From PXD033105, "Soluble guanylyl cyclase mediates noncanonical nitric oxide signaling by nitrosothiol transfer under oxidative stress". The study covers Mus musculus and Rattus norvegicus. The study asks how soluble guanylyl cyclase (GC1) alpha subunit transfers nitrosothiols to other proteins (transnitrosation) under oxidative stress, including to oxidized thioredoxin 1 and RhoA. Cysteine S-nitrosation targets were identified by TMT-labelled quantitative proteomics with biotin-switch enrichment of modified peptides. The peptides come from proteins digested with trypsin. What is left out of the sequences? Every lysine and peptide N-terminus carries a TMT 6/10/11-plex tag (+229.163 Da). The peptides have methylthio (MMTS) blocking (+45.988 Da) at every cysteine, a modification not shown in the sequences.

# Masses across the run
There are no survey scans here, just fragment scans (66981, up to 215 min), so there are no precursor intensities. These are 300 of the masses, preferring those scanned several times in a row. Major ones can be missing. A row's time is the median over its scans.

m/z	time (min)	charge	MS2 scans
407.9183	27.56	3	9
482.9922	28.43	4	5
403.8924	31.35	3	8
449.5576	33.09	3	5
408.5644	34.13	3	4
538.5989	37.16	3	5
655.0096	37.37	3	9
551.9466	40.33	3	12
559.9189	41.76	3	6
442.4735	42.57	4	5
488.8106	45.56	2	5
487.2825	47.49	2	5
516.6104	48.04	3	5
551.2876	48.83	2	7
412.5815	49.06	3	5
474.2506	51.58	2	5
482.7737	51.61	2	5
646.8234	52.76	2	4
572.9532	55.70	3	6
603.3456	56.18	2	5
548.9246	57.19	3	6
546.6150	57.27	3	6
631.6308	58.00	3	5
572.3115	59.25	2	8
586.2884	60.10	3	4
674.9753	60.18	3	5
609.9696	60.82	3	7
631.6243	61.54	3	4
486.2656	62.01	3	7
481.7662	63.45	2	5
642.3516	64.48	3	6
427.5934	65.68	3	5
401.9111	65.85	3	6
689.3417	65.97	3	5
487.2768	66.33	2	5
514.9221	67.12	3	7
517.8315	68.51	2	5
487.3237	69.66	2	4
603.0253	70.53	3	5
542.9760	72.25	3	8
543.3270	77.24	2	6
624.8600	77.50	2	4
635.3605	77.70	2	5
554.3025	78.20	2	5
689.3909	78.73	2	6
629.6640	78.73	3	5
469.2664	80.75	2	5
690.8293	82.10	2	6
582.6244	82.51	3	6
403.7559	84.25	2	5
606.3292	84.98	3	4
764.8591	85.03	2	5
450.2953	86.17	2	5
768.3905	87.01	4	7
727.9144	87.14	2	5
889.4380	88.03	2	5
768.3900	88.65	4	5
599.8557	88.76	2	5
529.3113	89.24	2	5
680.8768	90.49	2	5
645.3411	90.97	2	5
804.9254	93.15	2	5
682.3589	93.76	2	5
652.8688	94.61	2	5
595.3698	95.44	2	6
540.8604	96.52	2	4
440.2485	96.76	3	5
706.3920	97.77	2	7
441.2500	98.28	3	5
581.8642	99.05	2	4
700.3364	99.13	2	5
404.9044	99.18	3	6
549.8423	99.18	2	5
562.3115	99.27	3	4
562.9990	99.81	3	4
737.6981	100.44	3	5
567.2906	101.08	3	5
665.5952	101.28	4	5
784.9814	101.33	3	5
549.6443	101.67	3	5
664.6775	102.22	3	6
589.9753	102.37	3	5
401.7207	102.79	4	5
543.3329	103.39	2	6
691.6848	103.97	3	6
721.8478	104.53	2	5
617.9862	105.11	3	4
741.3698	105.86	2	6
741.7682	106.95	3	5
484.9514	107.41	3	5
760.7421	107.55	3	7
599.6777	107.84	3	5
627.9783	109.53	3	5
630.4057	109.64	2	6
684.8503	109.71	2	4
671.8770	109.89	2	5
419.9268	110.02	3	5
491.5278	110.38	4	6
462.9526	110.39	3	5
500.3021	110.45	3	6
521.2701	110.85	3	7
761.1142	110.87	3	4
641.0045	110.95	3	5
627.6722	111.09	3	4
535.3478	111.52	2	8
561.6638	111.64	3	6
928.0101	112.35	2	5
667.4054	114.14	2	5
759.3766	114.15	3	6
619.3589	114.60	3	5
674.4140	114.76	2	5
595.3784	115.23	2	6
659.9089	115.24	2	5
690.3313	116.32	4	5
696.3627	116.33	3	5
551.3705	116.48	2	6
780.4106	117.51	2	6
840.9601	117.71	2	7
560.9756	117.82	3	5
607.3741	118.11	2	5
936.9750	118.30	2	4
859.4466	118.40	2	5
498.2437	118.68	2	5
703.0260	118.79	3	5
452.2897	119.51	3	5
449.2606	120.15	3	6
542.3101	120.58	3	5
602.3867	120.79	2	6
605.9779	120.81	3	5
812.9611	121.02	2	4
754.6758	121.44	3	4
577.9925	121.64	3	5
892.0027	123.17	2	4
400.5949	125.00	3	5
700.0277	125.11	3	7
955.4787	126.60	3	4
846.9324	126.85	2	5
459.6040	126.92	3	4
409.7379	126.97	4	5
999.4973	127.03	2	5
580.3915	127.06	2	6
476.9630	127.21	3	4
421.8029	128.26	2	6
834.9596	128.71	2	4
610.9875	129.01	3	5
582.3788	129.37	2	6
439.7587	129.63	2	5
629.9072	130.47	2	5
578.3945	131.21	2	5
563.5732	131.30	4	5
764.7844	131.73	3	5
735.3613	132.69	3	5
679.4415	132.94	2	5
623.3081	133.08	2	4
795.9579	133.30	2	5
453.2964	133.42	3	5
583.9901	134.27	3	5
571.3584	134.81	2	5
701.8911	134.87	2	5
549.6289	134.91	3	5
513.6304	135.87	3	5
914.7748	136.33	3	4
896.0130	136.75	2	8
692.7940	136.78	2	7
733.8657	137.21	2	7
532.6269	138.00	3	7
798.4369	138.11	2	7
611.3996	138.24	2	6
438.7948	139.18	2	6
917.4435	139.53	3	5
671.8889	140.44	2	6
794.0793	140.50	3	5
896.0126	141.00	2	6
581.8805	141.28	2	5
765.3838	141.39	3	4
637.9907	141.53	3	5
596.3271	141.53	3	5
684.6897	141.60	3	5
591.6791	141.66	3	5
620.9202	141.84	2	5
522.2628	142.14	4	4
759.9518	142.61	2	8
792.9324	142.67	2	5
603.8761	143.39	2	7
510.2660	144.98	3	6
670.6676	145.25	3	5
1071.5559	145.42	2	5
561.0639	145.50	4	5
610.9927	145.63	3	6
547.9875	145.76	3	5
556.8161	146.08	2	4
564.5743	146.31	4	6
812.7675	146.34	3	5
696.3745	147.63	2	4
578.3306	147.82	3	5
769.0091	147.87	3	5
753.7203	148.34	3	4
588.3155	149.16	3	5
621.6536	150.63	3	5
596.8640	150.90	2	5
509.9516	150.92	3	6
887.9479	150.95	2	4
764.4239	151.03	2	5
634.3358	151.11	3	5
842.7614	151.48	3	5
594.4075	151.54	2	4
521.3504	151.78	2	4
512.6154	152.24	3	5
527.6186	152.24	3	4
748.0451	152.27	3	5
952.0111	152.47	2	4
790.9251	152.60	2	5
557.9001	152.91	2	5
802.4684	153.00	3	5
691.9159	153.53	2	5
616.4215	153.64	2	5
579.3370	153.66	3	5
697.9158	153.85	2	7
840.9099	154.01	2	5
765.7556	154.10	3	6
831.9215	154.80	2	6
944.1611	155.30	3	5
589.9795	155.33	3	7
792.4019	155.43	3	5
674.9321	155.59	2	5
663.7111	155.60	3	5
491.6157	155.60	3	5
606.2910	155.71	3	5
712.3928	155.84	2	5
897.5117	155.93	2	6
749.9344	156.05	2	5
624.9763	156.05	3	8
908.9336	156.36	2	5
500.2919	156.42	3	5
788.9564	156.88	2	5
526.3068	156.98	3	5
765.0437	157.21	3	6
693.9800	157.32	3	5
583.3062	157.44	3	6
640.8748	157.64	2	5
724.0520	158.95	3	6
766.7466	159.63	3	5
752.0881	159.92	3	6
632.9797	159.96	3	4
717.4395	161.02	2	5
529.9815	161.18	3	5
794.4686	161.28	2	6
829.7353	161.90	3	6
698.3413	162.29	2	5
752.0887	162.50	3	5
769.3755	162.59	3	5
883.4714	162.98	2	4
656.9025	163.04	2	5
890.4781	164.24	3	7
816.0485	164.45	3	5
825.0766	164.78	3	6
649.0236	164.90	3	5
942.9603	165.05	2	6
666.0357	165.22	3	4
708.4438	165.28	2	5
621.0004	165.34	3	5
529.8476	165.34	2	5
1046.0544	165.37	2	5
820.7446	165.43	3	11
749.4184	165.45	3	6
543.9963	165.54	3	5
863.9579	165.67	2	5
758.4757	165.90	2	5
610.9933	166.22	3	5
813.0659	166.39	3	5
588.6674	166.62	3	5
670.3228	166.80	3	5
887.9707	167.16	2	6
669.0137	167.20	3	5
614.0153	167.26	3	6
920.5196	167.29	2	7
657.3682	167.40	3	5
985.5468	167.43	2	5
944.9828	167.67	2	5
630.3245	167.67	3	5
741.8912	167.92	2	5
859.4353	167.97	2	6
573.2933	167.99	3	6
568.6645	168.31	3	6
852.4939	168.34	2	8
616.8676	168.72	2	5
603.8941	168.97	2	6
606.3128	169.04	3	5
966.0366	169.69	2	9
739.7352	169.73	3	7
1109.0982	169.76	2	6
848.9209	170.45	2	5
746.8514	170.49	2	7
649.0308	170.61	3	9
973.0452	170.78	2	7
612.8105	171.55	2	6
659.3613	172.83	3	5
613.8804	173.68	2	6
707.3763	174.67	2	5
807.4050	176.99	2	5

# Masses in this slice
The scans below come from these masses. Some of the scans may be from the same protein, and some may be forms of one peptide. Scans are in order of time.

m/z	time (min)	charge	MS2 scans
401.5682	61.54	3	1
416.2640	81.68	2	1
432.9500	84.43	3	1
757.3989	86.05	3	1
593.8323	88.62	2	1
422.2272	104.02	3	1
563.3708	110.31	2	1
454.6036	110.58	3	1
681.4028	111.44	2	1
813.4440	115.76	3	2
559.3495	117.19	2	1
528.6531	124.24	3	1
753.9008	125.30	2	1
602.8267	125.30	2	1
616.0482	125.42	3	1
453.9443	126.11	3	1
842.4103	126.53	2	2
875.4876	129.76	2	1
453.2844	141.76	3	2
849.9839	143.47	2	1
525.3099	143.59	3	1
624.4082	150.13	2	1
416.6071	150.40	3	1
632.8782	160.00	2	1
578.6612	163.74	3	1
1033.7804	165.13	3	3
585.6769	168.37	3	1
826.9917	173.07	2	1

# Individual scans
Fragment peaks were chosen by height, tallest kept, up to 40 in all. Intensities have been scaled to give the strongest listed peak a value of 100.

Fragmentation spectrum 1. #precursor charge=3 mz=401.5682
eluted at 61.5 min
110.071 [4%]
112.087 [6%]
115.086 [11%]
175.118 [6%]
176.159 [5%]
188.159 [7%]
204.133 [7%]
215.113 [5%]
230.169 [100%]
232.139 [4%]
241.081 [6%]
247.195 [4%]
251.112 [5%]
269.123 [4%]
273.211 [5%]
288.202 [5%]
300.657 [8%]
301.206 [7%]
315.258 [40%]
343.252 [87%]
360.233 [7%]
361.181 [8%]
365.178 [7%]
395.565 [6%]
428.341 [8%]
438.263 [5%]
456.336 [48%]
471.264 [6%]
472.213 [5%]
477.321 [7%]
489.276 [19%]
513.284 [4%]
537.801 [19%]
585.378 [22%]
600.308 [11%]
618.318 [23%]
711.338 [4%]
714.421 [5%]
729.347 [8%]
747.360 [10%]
Assignments:
- 112.087: imm(R-NH3)
- 175.118: y1
- 215.113: y2-NH3
- 230.169: cleaved tag
- 232.139: y2
- 300.657: y6-H2O++
- 315.258: a1
- 343.252: b1
- 361.181: y3
- 365.178: y7-H2O++
- 395.565: precursor-H2O+++
- 428.341: a2
- 456.336: b2
- 585.378: b3
- 600.308: y6-H2O
- 618.318: y6
- 729.347: y7-H2O
- 747.360: y7
Peptide matches:
- ILESVAEGR, confident, 99%
From: Probable ATP-dependent RNA helicase DDX41 (Ddx41, Q91VN6, Mus musculus)

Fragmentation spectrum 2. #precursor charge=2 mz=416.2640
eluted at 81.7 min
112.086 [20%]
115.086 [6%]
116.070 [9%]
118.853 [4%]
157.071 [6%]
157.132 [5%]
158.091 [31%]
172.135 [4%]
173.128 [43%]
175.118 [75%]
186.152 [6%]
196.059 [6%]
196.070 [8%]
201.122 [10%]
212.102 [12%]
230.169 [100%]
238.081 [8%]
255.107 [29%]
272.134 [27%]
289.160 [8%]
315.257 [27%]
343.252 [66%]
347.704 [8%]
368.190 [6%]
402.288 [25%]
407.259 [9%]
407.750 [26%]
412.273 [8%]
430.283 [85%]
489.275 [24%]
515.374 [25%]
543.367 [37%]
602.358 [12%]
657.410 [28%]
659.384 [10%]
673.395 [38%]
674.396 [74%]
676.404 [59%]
Assignments: none
Peptide matches: unassigned

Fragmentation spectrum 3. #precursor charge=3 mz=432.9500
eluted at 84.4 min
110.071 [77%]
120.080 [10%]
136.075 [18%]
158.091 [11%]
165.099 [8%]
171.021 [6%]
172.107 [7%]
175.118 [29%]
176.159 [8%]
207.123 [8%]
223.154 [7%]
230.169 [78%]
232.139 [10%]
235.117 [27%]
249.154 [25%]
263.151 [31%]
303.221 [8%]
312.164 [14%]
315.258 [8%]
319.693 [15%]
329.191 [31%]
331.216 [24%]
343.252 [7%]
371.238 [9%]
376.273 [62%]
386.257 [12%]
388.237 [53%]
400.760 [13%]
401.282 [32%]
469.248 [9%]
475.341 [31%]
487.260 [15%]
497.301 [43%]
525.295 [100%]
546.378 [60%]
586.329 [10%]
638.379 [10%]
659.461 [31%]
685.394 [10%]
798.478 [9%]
Assignments:
- 110.071: imm(H)
- 230.169: cleaved tag
- 263.151: b3++
- 303.221: a1
- 319.693: b4++
- 331.216: b1
- 376.273: y1
- 388.237: b2
- 475.341: y2
- 497.301: a3
- 525.295: b3
- 546.378: y3
- 638.379: b4
- 659.461: y4
Peptide matches:
- TGHIIAVK, confident, 99%
From: Dual specificity mitogen-activated protein kinase kinase 7 (Map2k7, Q4KSH7, Rattus norvegicus)

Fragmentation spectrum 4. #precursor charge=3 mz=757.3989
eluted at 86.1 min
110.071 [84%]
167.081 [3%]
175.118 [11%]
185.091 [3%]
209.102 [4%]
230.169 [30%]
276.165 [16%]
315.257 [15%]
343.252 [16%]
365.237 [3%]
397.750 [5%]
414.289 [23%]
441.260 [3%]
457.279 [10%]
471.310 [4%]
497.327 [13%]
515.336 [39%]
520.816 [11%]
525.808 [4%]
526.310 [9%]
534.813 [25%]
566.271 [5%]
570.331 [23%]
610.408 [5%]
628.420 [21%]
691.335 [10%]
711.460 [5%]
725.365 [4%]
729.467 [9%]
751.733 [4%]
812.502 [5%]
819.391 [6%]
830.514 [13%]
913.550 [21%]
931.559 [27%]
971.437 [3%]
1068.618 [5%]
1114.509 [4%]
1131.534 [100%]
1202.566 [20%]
Assignments:
- 110.071: imm(H)
- 167.081: internal PS-H2O
- 175.118: y1
- 185.091: internal PS
- 209.102: internal HA
- 230.169: cleaved tag
- 276.165: y2
- 315.257: a1
- 343.252: b1
- 414.289: b2
- 497.327: b3-H2O
- 515.336: b3
- 525.808: b8-H2O++
- 534.813: b8++
- 566.271: y10++
- 570.331: b9++
- 610.408: b4-H2O
- 628.420: b4
- 691.335: y6
- 711.460: b5-H2O
- 729.467: b5
- 812.502: b6-H2O
- 819.391: y7
- 830.514: b6
- 913.550: b7-H2O
- 931.559: b7
- 1068.618: b8
- 1114.509: y10-NH3
- 1131.534: y10
- 1202.566: y11
Peptide matches:
- IATITTTHAPSQQGTQETR, confident, 99%
From: Membrane-associated guanylate kinase, WW and PDZ domain-containing protein 1 (Magi1, Q4L1J4, Rattus norvegicus)

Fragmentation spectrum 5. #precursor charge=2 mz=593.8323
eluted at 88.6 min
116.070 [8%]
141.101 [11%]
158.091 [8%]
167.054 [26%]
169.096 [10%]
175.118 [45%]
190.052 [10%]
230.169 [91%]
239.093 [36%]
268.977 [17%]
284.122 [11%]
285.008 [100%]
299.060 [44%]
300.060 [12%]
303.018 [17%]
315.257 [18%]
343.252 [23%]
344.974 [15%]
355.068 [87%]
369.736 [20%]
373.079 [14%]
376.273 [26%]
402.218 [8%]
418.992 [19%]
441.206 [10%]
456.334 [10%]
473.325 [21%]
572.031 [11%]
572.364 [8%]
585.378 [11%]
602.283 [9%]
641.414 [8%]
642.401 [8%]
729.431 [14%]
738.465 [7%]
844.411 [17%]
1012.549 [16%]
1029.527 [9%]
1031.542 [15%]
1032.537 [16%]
Assignments:
- 158.091: y1-NH3
- 175.118: y1
- 230.169: cleaved tag
- 284.122: internal PAD
- 315.257: a1
- 343.252: b1
- 441.206: y4-NH3
- 456.334: b2
- 585.378: b3
- 602.283: y6
- 642.401: b4
- 729.431: b5
- 844.411: y8
- 1012.549: b8
Peptide matches:
- IIEGSPADR, confident, 99%
From: Membrane-associated guanylate kinase, WW and PDZ domain-containing protein 1 (Magi1, Q4L1J4, Rattus norvegicus)

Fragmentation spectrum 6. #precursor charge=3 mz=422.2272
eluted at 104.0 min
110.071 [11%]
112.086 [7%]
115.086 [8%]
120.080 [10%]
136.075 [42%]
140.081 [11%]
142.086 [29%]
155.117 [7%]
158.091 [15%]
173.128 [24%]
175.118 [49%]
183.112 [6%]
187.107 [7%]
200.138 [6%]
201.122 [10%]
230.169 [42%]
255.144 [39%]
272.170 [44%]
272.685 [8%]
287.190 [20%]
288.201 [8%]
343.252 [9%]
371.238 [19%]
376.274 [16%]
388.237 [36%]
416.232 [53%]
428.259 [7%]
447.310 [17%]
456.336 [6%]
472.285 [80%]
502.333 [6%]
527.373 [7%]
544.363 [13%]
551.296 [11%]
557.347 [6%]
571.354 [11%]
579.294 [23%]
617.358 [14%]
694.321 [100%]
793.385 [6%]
Assignments:
- 112.086: imm(R-NH3)
- 136.075: imm(Y)
- 158.091: y1-NH3
- 173.128: internal VT-CO
- 175.118: y1
- 183.112: internal VT-H2O
- 201.122: internal VT
- 230.169: cleaved tag
- 255.144: y2-NH3
- 272.170: y2
- 287.190: b1
- 371.238: y3
- 388.237: a2
- 416.232: b2
- 472.285: y4
- 551.296: a3
- 571.354: y5
- 579.294: b3
- 694.321: b4
- 793.385: b5
Peptide matches:
- GEYDVTVPR, confident, 99%
From: AHNAK nucleoprotein (Ahnak, A0ABK0LFP9, Rattus norvegicus)

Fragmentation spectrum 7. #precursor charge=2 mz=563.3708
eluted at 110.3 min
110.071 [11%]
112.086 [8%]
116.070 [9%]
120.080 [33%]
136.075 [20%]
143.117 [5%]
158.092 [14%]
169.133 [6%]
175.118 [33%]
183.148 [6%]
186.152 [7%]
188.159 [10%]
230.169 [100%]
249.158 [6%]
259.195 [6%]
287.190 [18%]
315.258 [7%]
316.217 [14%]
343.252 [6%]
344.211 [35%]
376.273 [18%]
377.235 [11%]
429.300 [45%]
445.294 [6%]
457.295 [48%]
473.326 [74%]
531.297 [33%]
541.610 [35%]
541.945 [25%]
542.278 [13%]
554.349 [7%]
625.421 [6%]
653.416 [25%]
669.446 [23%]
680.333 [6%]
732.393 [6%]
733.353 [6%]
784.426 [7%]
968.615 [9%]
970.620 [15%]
Assignments:
- 230.169: cleaved tag
- 259.195: a1
- 287.190: b1
- 316.217: a2
- 344.211: b2
- 376.273: y1
- 429.300: a3
- 457.295: b3
- 473.326: y2
- 554.349: b4
- 625.421: a5
- 653.416: b5
- 669.446: y4
Peptide matches:
- GGLPVPK, confident, 99%
From: Membrane-associated guanylate kinase, WW and PDZ domain-containing protein 1 (Magi1, Q4L1J4, Rattus norvegicus)

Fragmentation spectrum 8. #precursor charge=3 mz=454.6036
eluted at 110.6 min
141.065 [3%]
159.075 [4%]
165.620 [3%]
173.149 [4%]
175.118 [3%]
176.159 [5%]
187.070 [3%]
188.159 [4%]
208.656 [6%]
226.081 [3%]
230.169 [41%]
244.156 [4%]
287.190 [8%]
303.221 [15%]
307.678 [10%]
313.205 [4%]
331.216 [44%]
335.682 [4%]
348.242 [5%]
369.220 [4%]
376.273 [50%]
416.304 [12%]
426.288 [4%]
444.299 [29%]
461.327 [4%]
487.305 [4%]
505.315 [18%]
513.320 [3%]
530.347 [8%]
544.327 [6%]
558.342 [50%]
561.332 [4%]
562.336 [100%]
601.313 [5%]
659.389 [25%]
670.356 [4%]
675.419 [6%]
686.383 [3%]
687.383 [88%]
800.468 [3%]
Assignments:
- 159.075: internal GE-CO
- 187.070: internal GE
- 230.169: cleaved tag
- 244.156: y2-H2O++
- 303.221: a1
- 331.216: b1
- 376.273: y1
- 416.304: a2
- 426.288: b2-H2O
- 444.299: b2
- 487.305: y2-H2O
- 505.315: y2
- 530.347: a3
- 544.327: y3-H2O
- 558.342: b3
- 562.336: y3
- 659.389: a4
- 670.356: b4-NH3
- 675.419: y4
- 687.383: b4
- 800.468: b5
Peptide matches:
- TINELGEK, confident, 99%
From: Dihydrolipoyllysine-residue succinyltransferase component of 2-oxoglutarate dehydrogenase complex, mitochondrial (Dlst, Q01205, Rattus norvegicus)

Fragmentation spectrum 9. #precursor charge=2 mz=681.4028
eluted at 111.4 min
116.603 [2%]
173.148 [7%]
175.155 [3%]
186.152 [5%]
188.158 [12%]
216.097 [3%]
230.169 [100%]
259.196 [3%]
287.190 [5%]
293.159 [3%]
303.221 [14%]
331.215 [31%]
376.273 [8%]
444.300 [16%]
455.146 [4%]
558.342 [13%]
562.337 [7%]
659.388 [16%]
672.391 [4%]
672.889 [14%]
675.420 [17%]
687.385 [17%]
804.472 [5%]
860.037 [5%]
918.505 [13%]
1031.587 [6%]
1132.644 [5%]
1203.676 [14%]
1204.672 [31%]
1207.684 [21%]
The same neutral mass as scan 8, at another charge. The peaks in common include scan 8's b1, b2, b3, b4, y1, y3 and y4.
Assignments:
- 230.169: cleaved tag
- 303.221: a1
- 331.215: b1
- 376.273: y1
- 444.300: b2
- 558.342: b3
- 562.337: y3
- 659.388: a4
- 672.391: precursor-H2O++
- 672.889: precursor-NH3++
- 675.420: y4
- 687.385: b4
- 918.505: y6
- 1031.587: y7
Peptide matches:
- TINELGEK, confident, 99%
From: Dihydrolipoyllysine-residue succinyltransferase component of 2-oxoglutarate dehydrogenase complex, mitochondrial (Dlst, Q01205, Rattus norvegicus)

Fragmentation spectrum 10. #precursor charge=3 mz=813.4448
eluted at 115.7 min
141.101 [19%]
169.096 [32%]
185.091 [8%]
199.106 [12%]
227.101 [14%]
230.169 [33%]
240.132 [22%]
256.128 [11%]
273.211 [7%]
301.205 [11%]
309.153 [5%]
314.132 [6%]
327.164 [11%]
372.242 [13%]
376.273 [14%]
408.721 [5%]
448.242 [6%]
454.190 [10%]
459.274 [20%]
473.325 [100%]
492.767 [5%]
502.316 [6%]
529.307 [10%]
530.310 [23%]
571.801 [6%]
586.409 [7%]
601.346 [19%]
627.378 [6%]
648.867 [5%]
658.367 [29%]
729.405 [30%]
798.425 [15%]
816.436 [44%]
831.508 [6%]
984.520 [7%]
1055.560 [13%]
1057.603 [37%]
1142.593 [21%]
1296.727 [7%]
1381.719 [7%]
Assignments:
- 141.101: internal PA-CO
- 169.096: internal PA
- 185.091: internal SP
- 199.106: internal PE-CO
- 227.101: internal PE
- 230.169: cleaved tag
- 240.132: internal PAA
- 256.128: internal ASP
- 273.211: a1
- 301.205: b1
- 314.132: internal PES
- 327.164: internal ASPA
- 372.242: b2
- 376.273: y1
- 459.274: b3
- 473.325: y2
- 502.316: a4
- 529.307: y8++
- 530.310: b4
- 586.409: y3
- 601.346: b5
- 648.867: y11++
- 658.367: b6
- 729.405: b7
- 798.425: b8-H2O
- 816.436: b8
- 831.508: y6
- 984.520: b10
- 1055.560: b11
- 1057.603: y8
- 1142.593: b12
- 1296.727: y11
- 1381.719: b15
Peptide matches:
- AASAAGASPAASPAAPESGTIPK, confident, 99%
From: Alkyldihydroxyacetonephosphate synthase, peroxisomal (Agps, Q9EQR2, Rattus norvegicus)

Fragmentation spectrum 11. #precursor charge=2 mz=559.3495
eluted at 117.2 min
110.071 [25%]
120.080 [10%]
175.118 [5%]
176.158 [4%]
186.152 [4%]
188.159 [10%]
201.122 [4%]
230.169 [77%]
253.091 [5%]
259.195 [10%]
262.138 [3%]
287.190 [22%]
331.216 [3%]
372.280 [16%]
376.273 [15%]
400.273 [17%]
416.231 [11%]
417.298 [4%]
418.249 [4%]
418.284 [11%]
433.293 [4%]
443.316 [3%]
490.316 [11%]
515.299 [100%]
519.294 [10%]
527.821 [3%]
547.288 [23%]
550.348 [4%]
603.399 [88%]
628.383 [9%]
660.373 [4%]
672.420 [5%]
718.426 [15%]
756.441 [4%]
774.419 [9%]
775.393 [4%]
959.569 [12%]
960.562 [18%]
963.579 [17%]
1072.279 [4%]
Assignments:
- 230.169: cleaved tag
- 259.195: a1
- 287.190: b1
- 372.280: a2
- 376.273: y1
- 400.273: b2
- 433.293: y2
- 490.316: y3
- 515.299: b3
- 550.348: precursor-H2O++
- 603.399: y4
- 628.383: b4
- 718.426: y5
Peptide matches:
- GLDLGGK, confident, 99%
From: AHNAK nucleoprotein (Ahnak, A0ABK0LFP9, Rattus norvegicus)

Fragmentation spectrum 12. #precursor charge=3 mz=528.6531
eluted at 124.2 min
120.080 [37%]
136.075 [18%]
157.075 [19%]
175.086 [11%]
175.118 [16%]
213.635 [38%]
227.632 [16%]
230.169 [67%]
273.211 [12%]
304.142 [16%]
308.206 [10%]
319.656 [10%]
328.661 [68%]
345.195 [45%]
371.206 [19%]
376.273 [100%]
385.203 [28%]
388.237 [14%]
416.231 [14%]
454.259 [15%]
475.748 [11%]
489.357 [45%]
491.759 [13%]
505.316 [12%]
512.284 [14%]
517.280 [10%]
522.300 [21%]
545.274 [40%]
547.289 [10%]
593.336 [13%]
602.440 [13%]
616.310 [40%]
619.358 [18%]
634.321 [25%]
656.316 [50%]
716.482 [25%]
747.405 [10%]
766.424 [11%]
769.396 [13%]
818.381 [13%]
Assignments:
- 227.632: b2++
- 230.169: cleaved tag
- 319.656: b4-H2O++
- 328.661: b4++
- 376.273: y1
- 385.203: b5++
- 454.259: b2
- 489.357: y2
- 491.759: b7++
- 602.440: y3
- 656.316: b4
- 716.482: y4
- 769.396: b5
Peptide matches:
- SHSDIVNLIK, confident, 99%
From: Membrane-associated guanylate kinase, WW and PDZ domain-containing protein 1 (Magi1, Q4L1J4, Rattus norvegicus)

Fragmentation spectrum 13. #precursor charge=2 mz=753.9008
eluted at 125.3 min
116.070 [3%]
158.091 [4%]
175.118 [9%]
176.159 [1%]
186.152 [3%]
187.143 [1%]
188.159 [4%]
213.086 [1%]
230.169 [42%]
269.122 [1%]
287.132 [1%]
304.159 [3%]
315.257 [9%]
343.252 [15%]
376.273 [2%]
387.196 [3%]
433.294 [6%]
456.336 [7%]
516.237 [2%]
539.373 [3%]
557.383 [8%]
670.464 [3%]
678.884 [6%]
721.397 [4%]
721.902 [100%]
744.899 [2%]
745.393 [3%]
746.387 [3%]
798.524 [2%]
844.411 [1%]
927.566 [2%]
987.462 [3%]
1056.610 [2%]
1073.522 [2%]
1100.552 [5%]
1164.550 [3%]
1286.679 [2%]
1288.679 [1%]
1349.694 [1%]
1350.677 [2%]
Assignments:
- 158.091: y1-NH3
- 175.118: y1
- 230.169: cleaved tag
- 287.132: y2-NH3
- 304.159: y2
- 315.257: a1
- 343.252: b1
- 387.196: y3-CH4SO
- 456.336: b2
- 516.237: y4-CH4SO
- 539.373: b3-H2O
- 557.383: b3
- 670.464: b4
- 721.902: precursor-CH4SO++
- 744.899: precursor-H2O++
- 745.393: precursor-NH3++
- 798.524: b5
- 927.566: b6
- 987.462: y8-CH4SO
- 1056.610: b7
- 1100.552: y9-CH4SO
- 1164.550: y9
Peptide matches:
- IITLQEEM[Oxidation]ER, confident, 99%
From: Protein RUFY3 (Rufy3, Q5FVJ0, Rattus norvegicus)

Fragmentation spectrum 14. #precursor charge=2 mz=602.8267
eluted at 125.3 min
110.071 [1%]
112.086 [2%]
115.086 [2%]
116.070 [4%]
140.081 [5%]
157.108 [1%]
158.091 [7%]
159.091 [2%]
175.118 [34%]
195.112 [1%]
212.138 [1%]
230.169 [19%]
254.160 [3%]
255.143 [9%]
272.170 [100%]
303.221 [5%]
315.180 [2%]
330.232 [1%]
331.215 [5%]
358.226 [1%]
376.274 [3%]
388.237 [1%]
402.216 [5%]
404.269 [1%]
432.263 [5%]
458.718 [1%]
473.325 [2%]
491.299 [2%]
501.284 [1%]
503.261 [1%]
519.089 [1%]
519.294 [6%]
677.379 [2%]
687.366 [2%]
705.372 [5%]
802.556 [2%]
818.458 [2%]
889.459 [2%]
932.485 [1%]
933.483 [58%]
Assignments:
- 112.086: imm(R-NH3)
- 157.108: y1-H2O
- 158.091: y1-NH3
- 159.091: imm(W)
- 175.118: y1
- 230.169: cleaved tag
- 254.160: y2-H2O
- 255.143: y2-NH3
- 272.170: y2
- 303.221: a1
- 331.215: b1
- 404.269: a2
- 432.263: b2
- 491.299: a3
- 501.284: b3-H2O
- 519.294: b3
- 677.379: a4
- 687.366: b4-H2O
- 705.372: b4
- 818.458: b5
- 933.483: b6
Peptide matches:
- TTSWLDPR, confident, 98%
From: Membrane-associated guanylate kinase, WW and PDZ domain-containing protein 1 (Magi1, Q4L1J4, Rattus norvegicus) (or a close relative)

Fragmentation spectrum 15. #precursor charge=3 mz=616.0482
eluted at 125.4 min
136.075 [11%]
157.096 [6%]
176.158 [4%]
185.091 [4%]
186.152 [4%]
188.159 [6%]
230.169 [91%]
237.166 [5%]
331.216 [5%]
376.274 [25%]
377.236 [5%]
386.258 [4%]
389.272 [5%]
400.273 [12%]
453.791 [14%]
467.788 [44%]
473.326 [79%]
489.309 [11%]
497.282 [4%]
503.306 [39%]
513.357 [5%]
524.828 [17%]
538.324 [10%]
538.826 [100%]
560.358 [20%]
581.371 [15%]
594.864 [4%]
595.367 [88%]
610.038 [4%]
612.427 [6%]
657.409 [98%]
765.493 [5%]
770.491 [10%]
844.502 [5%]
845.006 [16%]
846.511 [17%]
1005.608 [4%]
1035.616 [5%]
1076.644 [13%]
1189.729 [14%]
Assignments:
- 157.096: internal PS-CO
- 185.091: internal PS
- 230.169: cleaved tag
- 237.166: y2++
- 376.274: y1
- 377.236: b1
- 467.788: b4++
- 473.326: y2
- 503.306: b5++
- 538.826: b6++
- 560.358: y3
- 595.367: b7++
- 657.409: y4
- 770.491: y5
- 1005.608: b5
- 1076.644: b6
- 1189.729: b7
Peptide matches:
- FKAEAALPSPK, confident, 99%
From: AHNAK nucleoprotein (Ahnak, A0ABK0LFP9, Rattus norvegicus)

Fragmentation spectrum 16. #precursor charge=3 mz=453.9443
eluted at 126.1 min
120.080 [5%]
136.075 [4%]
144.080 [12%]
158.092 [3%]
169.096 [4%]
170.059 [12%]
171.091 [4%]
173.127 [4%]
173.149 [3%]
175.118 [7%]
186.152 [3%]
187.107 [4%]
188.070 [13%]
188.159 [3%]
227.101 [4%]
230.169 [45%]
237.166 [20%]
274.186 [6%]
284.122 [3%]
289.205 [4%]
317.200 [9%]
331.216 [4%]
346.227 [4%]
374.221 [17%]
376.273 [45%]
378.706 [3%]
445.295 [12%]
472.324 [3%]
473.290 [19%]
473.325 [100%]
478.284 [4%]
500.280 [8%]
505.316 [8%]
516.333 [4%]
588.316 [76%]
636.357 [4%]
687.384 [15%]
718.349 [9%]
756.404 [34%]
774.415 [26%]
Assignments:
- 169.096: internal VS-H2O
- 187.107: internal VS
- 230.169: cleaved tag
- 237.166: y2++
- 289.205: a1
- 317.200: b1
- 346.227: a2
- 374.221: b2
- 376.273: y1
- 445.295: a3
- 473.290: b3
- 473.325: y2
- 588.316: b4
- 687.384: b5
- 756.404: b6-H2O
- 774.415: b6
Peptide matches:
- SGVDVSLPK, confident, 99%
From: AHNAK nucleoprotein (Ahnak, A0ABK0LFP9, Rattus norvegicus)

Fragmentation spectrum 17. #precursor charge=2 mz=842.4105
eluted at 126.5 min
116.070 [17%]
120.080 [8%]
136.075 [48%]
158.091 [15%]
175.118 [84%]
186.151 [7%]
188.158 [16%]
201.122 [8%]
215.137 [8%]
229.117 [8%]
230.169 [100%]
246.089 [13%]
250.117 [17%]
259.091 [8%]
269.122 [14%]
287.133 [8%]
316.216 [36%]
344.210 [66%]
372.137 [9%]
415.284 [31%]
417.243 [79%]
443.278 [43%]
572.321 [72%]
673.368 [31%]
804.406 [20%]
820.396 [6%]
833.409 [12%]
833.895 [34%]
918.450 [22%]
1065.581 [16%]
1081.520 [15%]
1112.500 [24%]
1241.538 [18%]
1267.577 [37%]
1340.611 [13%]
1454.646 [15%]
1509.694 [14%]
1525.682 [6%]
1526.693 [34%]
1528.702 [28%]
Assignments:
- 136.075: imm(Y)
- 158.091: y1-NH3
- 175.118: y1
- 201.122: internal VE-CO
- 229.117: internal VE
- 230.169: cleaved tag
- 246.089: internal MN
- 287.133: y2-NH3
- 316.216: a1
- 344.210: b1
- 415.284: a2
- 417.243: y3
- 443.278: b2
- 572.321: b3
- 673.368: b4
- 804.406: b5
- 833.409: precursor-H2O++
- 833.895: precursor-NH3++
- 918.450: b6
- 1081.520: b7
- 1112.500: y9
- 1241.538: y10
- 1267.577: b9
- 1340.611: y11
- 1509.694: b11
Peptide matches:
- NVETMNYADIER, confident, 99%
From: Dihydrolipoyllysine-residue succinyltransferase component of 2-oxoglutarate dehydrogenase complex, mitochondrial (Dlst, Q01205, Rattus norvegicus)

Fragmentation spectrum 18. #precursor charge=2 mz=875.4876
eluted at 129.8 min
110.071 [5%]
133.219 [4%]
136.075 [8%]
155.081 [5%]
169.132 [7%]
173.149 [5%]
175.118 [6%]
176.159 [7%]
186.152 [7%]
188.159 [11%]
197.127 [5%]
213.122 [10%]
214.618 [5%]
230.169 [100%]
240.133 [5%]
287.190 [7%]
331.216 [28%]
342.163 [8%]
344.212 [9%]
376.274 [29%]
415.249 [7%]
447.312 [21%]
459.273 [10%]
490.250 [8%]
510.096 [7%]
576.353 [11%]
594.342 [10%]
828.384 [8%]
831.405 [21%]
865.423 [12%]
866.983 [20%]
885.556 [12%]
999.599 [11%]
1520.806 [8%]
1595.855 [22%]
Assignments:
- 136.075: imm(Y)
- 230.169: cleaved tag
- 331.216: b1
- 376.274: y1
- 447.312: y2
- 459.273: b2
- 576.353: y3
- 594.342: a3
- 865.423: b5
- 866.983: precursor-NH3++
- 885.556: y6
- 999.599: y7
Peptide matches:
- TQYENPVLEAK, confident, 99%
From: Membrane-associated guanylate kinase, WW and PDZ domain-containing protein 1 (Magi1, Q4L1J4, Rattus norvegicus)

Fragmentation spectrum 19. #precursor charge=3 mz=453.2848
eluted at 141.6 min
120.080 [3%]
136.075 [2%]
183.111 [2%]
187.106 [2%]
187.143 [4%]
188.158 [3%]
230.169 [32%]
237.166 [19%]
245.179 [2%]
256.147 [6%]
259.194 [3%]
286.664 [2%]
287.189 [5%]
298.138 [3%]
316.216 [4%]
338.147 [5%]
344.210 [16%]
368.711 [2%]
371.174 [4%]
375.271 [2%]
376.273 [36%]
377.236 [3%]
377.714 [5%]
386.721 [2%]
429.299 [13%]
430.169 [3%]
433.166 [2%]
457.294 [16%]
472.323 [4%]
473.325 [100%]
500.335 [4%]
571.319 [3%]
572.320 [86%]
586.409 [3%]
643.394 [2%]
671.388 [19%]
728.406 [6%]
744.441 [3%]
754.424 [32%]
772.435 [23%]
Assignments:
- 230.169: cleaved tag
- 237.166: y2++
- 259.194: a1
- 287.189: b1
- 316.216: a2
- 344.210: b2
- 376.273: y1
- 429.299: a3
- 457.294: b3
- 473.325: y2
- 572.320: b4
- 586.409: y3
- 643.394: a5
- 671.388: b5
- 744.441: a6
- 754.424: b6-H2O
- 772.435: b6
Peptide matches:
- GGIDVTLPK, confident, 99%
From: AHNAK nucleoprotein (Ahnak, A0ABK0LFP9, Rattus norvegicus)

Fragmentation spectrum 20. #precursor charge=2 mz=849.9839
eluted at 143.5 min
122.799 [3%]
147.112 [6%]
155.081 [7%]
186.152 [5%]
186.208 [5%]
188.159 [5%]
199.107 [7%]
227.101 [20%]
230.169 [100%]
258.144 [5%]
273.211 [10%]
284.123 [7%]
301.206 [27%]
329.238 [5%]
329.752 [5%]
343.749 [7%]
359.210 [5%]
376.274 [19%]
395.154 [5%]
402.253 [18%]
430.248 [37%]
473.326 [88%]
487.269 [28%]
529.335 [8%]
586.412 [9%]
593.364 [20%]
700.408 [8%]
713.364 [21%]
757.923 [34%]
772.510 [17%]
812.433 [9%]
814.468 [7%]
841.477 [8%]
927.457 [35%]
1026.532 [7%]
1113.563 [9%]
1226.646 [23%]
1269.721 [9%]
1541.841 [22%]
Assignments:
- 155.081: internal GP
- 199.107: internal PE-CO
- 227.101: internal PE
- 230.169: cleaved tag
- 273.211: a1
- 284.123: internal EGP
- 301.206: b1
- 376.274: y1
- 402.253: a2
- 430.248: b2
- 473.326: y2
- 487.269: b3
- 586.412: y3
- 713.364: b5
- 772.510: y5
- 812.433: b6
- 841.477: precursor-NH3++
- 927.457: b7
- 1026.532: b8
- 1113.563: b9
- 1226.646: b10
- 1269.721: y10
Peptide matches:
- AEGPEVDVSLPK, confident, 99%
From: AHNAK nucleoprotein (Ahnak, A0ABK0LFP9, Rattus norvegicus)

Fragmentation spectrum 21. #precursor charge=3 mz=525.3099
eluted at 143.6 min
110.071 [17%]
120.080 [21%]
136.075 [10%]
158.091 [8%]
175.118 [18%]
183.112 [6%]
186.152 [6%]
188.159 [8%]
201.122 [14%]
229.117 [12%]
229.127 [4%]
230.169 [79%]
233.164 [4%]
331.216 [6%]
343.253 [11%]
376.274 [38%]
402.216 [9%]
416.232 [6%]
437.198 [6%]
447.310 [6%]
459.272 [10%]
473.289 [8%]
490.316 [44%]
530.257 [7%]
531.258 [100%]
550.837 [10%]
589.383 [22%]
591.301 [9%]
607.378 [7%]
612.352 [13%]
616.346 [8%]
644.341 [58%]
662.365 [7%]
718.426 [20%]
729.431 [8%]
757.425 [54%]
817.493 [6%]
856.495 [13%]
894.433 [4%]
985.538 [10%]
Assignments:
- 201.122: internal DL-CO
- 229.117: internal DL
- 230.169: cleaved tag
- 331.216: a1
- 376.274: y1
- 416.232: b2
- 473.289: y2-NH3
- 490.316: y2
- 531.258: b3
- 589.383: y3
- 616.346: a4
- 644.341: b4
- 718.426: y4
- 729.431: a5
- 757.425: b5
- 817.493: y5
- 856.495: b6
- 985.538: b7
Peptide matches:
- EGDLIVEVNK, confident, 99%
From: Membrane-associated guanylate kinase, WW and PDZ domain-containing protein 1 (Magi1, Q4L1J4, Rattus norvegicus)

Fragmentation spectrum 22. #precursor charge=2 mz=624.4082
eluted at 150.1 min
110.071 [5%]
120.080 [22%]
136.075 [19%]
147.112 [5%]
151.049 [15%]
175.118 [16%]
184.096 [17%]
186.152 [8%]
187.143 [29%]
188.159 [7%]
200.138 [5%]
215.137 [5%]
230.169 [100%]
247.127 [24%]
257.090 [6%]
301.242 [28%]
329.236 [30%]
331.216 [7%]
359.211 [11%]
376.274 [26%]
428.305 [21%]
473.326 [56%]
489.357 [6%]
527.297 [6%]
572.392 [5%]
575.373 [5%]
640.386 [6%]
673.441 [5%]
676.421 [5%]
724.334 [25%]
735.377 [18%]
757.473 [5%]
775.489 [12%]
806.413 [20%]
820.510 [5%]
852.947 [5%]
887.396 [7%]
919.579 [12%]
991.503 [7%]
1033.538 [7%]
Assignments:
- 120.080: imm(F)
- 230.169: cleaved tag
- 301.242: a1
- 329.236: b1
- 376.274: y1
- 428.305: b2
- 473.326: y2
- 572.392: y3
- 575.373: b3
- 673.441: y4
- 676.421: b4
- 757.473: b5-H2O
- 775.489: b5
- 820.510: y5
- 919.579: y6
Peptide matches:
- VVFTVPK, confident, 99%
From: Membrane-associated guanylate kinase, WW and PDZ domain-containing protein 1 (Magi1, Q4L1J4, Rattus norvegicus)

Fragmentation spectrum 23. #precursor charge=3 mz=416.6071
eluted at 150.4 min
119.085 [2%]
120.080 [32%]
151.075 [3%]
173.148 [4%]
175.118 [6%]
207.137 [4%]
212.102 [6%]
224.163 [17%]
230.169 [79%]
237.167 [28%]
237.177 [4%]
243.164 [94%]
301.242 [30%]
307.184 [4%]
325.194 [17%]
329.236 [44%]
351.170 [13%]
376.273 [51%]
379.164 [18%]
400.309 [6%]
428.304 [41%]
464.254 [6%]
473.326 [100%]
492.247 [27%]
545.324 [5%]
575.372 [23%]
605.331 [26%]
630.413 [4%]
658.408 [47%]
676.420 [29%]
The same neutral mass as scan 22, at another charge and at about the same time. Recurring here: that scan's b1, b2, b3, b4, y1 and y2.
Assignments:
- 120.080: imm(F)
- 230.169: cleaved tag
- 237.167: y2++
- 301.242: a1
- 329.236: b1
- 376.273: y1
- 400.309: a2
- 428.304: b2
- 473.326: y2
- 575.372: b3
- 658.408: b4-H2O
- 676.420: b4
Peptide matches:
- VVFTVPK, confident, 99%
From: Membrane-associated guanylate kinase, WW and PDZ domain-containing protein 1 (Magi1, Q4L1J4, Rattus norvegicus)

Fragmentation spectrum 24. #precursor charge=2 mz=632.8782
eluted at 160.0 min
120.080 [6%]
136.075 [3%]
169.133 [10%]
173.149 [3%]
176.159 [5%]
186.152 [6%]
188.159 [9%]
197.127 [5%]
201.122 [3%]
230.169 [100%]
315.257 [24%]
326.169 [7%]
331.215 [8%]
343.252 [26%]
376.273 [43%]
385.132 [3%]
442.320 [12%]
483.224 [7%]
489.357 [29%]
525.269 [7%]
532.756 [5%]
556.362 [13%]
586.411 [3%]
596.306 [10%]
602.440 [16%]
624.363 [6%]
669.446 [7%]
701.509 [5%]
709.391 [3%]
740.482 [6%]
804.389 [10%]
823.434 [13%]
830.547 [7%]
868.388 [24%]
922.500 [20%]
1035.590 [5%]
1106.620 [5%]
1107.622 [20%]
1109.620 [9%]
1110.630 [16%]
Assignments:
- 230.169: cleaved tag
- 315.257: a1
- 343.252: b1
- 376.273: y1
- 442.320: b2
- 525.269: y2
- 556.362: b3
- 596.306: y3
- 624.363: precursor-NH3++
- 669.446: b4
- 709.391: y4
- 740.482: b5
- 823.434: y5
- 922.500: y6
Peptide matches:
- IVNLACK, confident, 99%
From: Alkyldihydroxyacetonephosphate synthase, peroxisomal (Agps, Q9EQR2, Rattus norvegicus)

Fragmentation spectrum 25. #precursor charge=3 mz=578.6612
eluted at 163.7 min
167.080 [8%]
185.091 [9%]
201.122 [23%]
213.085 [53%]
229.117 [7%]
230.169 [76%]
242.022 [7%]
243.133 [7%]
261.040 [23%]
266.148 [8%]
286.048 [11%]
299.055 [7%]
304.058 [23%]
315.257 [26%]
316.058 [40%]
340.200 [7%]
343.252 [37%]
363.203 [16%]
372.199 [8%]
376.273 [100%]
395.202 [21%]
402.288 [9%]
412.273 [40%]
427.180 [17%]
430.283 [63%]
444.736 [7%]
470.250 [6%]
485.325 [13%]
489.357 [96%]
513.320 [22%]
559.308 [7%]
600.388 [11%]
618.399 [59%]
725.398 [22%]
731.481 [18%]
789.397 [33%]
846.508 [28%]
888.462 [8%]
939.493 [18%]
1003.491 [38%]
Assignments:
- 185.091: internal PD-CO
- 201.122: internal DL-CO
- 213.085: internal PD
- 229.117: internal DL
- 230.169: cleaved tag
- 243.133: internal LE
- 315.257: a1
- 343.252: b1
- 376.273: y1
- 402.288: a2
- 412.273: b2-H2O
- 427.180: internal PDVD
- 430.283: b2
- 489.357: y2
- 513.320: b3-CH4SO
- 559.308: b3-H2O
- 600.388: y3-H2O
- 618.399: y3
- 725.398: b5-CH4SO
- 731.481: y4
- 789.397: b5
- 846.508: y5
- 888.462: b6
- 939.493: b7-CH4SO
- 1003.491: b7
Peptide matches:
- ISM[Oxidation]PDVDLELK, confident, 99%
From: AHNAK nucleoprotein (Ahnak, A0ABK0LFP9, Rattus norvegicus)

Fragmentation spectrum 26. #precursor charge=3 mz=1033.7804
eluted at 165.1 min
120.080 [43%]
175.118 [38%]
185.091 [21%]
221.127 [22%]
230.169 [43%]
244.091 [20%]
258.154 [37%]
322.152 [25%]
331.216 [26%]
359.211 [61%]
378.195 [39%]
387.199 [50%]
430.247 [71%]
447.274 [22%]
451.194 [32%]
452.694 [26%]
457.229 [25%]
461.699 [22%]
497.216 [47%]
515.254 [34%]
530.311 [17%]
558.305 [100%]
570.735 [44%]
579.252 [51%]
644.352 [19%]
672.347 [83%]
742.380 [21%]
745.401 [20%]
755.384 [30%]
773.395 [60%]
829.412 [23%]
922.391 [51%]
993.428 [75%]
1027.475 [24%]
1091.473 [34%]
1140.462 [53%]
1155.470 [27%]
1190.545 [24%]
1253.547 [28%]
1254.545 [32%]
Assignments:
- 120.080: imm(F)
- 175.118: y1
- 230.169: cleaved tag
- 244.091: internal NE
- 331.216: a1
- 359.211: b1
- 430.247: b2
- 530.311: a3
- 558.305: b3
- 644.352: a4
- 672.347: b4
- 745.401: a5
- 755.384: b5-H2O
- 773.395: b5
- 922.391: b6
- 993.428: b7
- 1140.462: b8
- 1155.470: y9
- 1253.547: b9
- 1254.545: y10
Peptide matches:
- EAQNTCAM[Oxidation]LTTFNEVDM[Dioxidation]SNIQEMR, leaning, 65%
- EAQNTCAM[Oxidation]LTTFNEVDMSNIQEM[Dioxidation]R, doubtful, 25%
These differ only in where the modification sits.
From: Dihydrolipoyllysine-residue succinyltransferase component of 2-oxoglutarate dehydrogenase complex, mitochondrial (Dlst, Q01205, Rattus norvegicus)

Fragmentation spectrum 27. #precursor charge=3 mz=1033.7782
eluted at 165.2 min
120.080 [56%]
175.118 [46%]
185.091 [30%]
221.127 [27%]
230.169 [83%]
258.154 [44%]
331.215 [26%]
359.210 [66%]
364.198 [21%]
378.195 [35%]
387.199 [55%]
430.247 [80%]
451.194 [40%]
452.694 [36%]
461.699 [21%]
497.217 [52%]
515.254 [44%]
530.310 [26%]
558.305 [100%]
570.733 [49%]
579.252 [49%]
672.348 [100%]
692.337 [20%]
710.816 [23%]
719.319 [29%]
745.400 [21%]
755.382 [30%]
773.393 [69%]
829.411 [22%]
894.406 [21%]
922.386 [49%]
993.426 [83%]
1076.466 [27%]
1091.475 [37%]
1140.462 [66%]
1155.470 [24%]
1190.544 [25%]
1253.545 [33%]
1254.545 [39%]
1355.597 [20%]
Assignments:
- 120.080: imm(F)
- 175.118: y1
- 230.169: cleaved tag
- 331.215: a1
- 359.210: b1
- 430.247: b2
- 530.310: a3
- 558.305: b3
- 672.348: b4
- 745.400: a5
- 755.382: b5-H2O
- 773.393: b5
- 922.386: b6
- 993.426: b7
- 1076.466: b8-CH4SO
- 1140.462: b8
- 1155.470: y9
- 1253.545: b9
- 1254.545: y10
Peptide matches:
- EAQNTCAM[Oxidation]LTTFNEVDM[Dioxidation]SNIQEMR, leaning, 65%
- EAQNTCAM[Oxidation]LTTFNEVDMSNIQEM[Dioxidation]R, doubtful, 25%
These differ only in where the modification sits.
From: Dihydrolipoyllysine-residue succinyltransferase component of 2-oxoglutarate dehydrogenase complex, mitochondrial (Dlst, Q01205, Rattus norvegicus)

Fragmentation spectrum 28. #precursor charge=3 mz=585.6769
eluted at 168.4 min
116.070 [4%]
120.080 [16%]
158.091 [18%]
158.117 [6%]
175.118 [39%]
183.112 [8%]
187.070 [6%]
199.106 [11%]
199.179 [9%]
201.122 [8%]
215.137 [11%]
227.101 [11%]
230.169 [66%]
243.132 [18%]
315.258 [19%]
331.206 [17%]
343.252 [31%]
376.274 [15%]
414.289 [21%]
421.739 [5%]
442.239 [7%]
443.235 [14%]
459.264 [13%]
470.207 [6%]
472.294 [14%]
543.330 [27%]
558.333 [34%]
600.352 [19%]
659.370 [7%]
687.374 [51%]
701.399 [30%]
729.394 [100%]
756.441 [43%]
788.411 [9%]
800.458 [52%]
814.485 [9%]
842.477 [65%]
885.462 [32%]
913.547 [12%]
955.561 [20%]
Assignments:
- 158.091: y1-NH3
- 175.118: y1
- 187.070: internal EG
- 215.137: internal EL-CO
- 230.169: cleaved tag
- 243.132: internal EL
- 315.258: a1
- 331.206: y3
- 343.252: b1
- 414.289: b2
- 442.239: y4-NH3
- 459.264: y4
- 543.330: b3
- 558.333: y5
- 600.352: b4
- 687.374: y6
- 701.399: a5
- 729.394: b5
- 800.458: y7
- 814.485: a6
- 842.477: b6
- 913.547: y8
- 955.561: b7
Peptide matches:
- LAEGELLLEVQGVR, confident, 99%
From: Membrane-associated guanylate kinase, WW and PDZ domain-containing protein 1 (Magi1, Q4L1J4, Rattus norvegicus)
Likely co-fragmented peptide: LENLGIPEEELLR/3 at m/z 585.33, with b2 472.294, y5 659.370, b5 756.441, y6 788.411, y7 885.462

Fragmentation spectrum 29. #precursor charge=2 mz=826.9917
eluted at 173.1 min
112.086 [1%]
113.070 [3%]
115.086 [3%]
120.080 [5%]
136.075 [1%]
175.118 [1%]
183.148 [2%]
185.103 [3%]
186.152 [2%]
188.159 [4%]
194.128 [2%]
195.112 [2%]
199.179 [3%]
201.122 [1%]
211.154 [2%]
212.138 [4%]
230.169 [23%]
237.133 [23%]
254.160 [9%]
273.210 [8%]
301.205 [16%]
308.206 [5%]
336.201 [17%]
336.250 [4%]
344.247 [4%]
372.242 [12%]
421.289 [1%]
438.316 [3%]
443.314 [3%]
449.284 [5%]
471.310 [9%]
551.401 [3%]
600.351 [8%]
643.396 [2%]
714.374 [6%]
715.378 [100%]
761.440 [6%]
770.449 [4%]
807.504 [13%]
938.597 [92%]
Assignments:
- 112.086: imm(R-NH3)
- 230.169: cleaved tag
- 254.160: internal PR
- 273.210: a1
- 301.205: b1
- 344.247: a2
- 372.242: b2
- 443.314: a3
- 471.310: b3
- 600.351: b4
- 715.378: b5
- 761.440: b12++
- 938.597: y8
Peptide matches:
- AAVEDPRVLLLDL, confident, 99%
From: Dihydrolipoyllysine-residue succinyltransferase component of 2-oxoglutarate dehydrogenase complex, mitochondrial (Dlst, Q01205, Rattus norvegicus)

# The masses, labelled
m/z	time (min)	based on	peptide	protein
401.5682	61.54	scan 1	ILESVAEGR	Ddx41
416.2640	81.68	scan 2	unassigned	-
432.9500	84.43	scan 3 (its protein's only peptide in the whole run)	TGHIIAVK	Map2k7 (rests on one peptide)
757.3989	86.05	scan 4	IATITTTHAPSQQGTQETR	Magi1
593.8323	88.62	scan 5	IIEGSPADR	Magi1
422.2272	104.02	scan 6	GEYDVTVPR	Ahnak
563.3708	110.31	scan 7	GGLPVPK	Magi1
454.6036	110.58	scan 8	TINELGEK	Dlst
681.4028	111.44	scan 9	TINELGEK	Dlst
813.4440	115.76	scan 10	AASAAGASPAASPAAPESGTIPK	Agps
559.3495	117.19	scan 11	GLDLGGK	Ahnak
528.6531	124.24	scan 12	SHSDIVNLIK	Magi1
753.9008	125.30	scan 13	IITLQEEM[Oxidation]ER	Rufy3
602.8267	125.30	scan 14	TTSWLDPR	Magi1 (or a close relative)
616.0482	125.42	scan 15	FKAEAALPSPK	Ahnak
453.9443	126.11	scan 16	SGVDVSLPK	Ahnak
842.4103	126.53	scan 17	NVETMNYADIER	Dlst
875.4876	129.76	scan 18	TQYENPVLEAK	Magi1
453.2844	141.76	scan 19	GGIDVTLPK	Ahnak
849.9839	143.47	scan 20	AEGPEVDVSLPK	Ahnak
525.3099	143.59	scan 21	EGDLIVEVNK	Magi1
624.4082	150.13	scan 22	VVFTVPK	Magi1
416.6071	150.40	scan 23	VVFTVPK	Magi1
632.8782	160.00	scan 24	IVNLACK	Agps
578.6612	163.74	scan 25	ISM[Oxidation]PDVDLELK	Ahnak
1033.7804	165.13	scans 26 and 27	EAQNTCAM[Oxidation]LTTFNEVDM[Dioxidation]SNIQEMR (site uncertain)	Dlst
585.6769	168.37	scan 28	LAEGELLLEVQGVR	Magi1
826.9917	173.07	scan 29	AAVEDPRVLLLDL	Dlst

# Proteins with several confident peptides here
- Scans 4, 5, 7, 12, 14, 18, 21, 22, 23 and 28: 9 peptides of Membrane-associated guanylate kinase, WW and PDZ domain-containing protein 1 (Magi1, Q4L1J4, Rattus norvegicus). These scans cover residues 64-77, 325-332, 385-395, 681-690, 721-727, 924-930, 1040-1048, 1070-1079 and 1107-1125 of its 1255 residues. 1 of the peptides could also come from a close relative.
- Scans 6, 11, 15, 16, 19, 20 and 25: 7 peptides of AHNAK nucleoprotein (Ahnak, A0ABK0LFP9, Rattus norvegicus). These scans cover residues 301-307, 622-630, 864-872, 1420-1431, 1744-1752, 4649-4659 and 4904-4914 of its 5678 residues.
- Scans 8, 9, 17, 26, 27 and 29: 4 peptides of Dihydrolipoyllysine-residue succinyltransferase component of 2-oxoglutarate dehydrogenase complex, mitochondrial (Dlst, Q01205, Rattus norvegicus). These scans cover residues 241-264, 335-354 and 442-454 of its 454 residues.
- Scans 10 and 24: 2 peptides of Alkyldihydroxyacetonephosphate synthase, peroxisomal (Agps, Q9EQR2, Rattus norvegicus). These scans cover residues 49-71 and 207-213 of its 644 residues.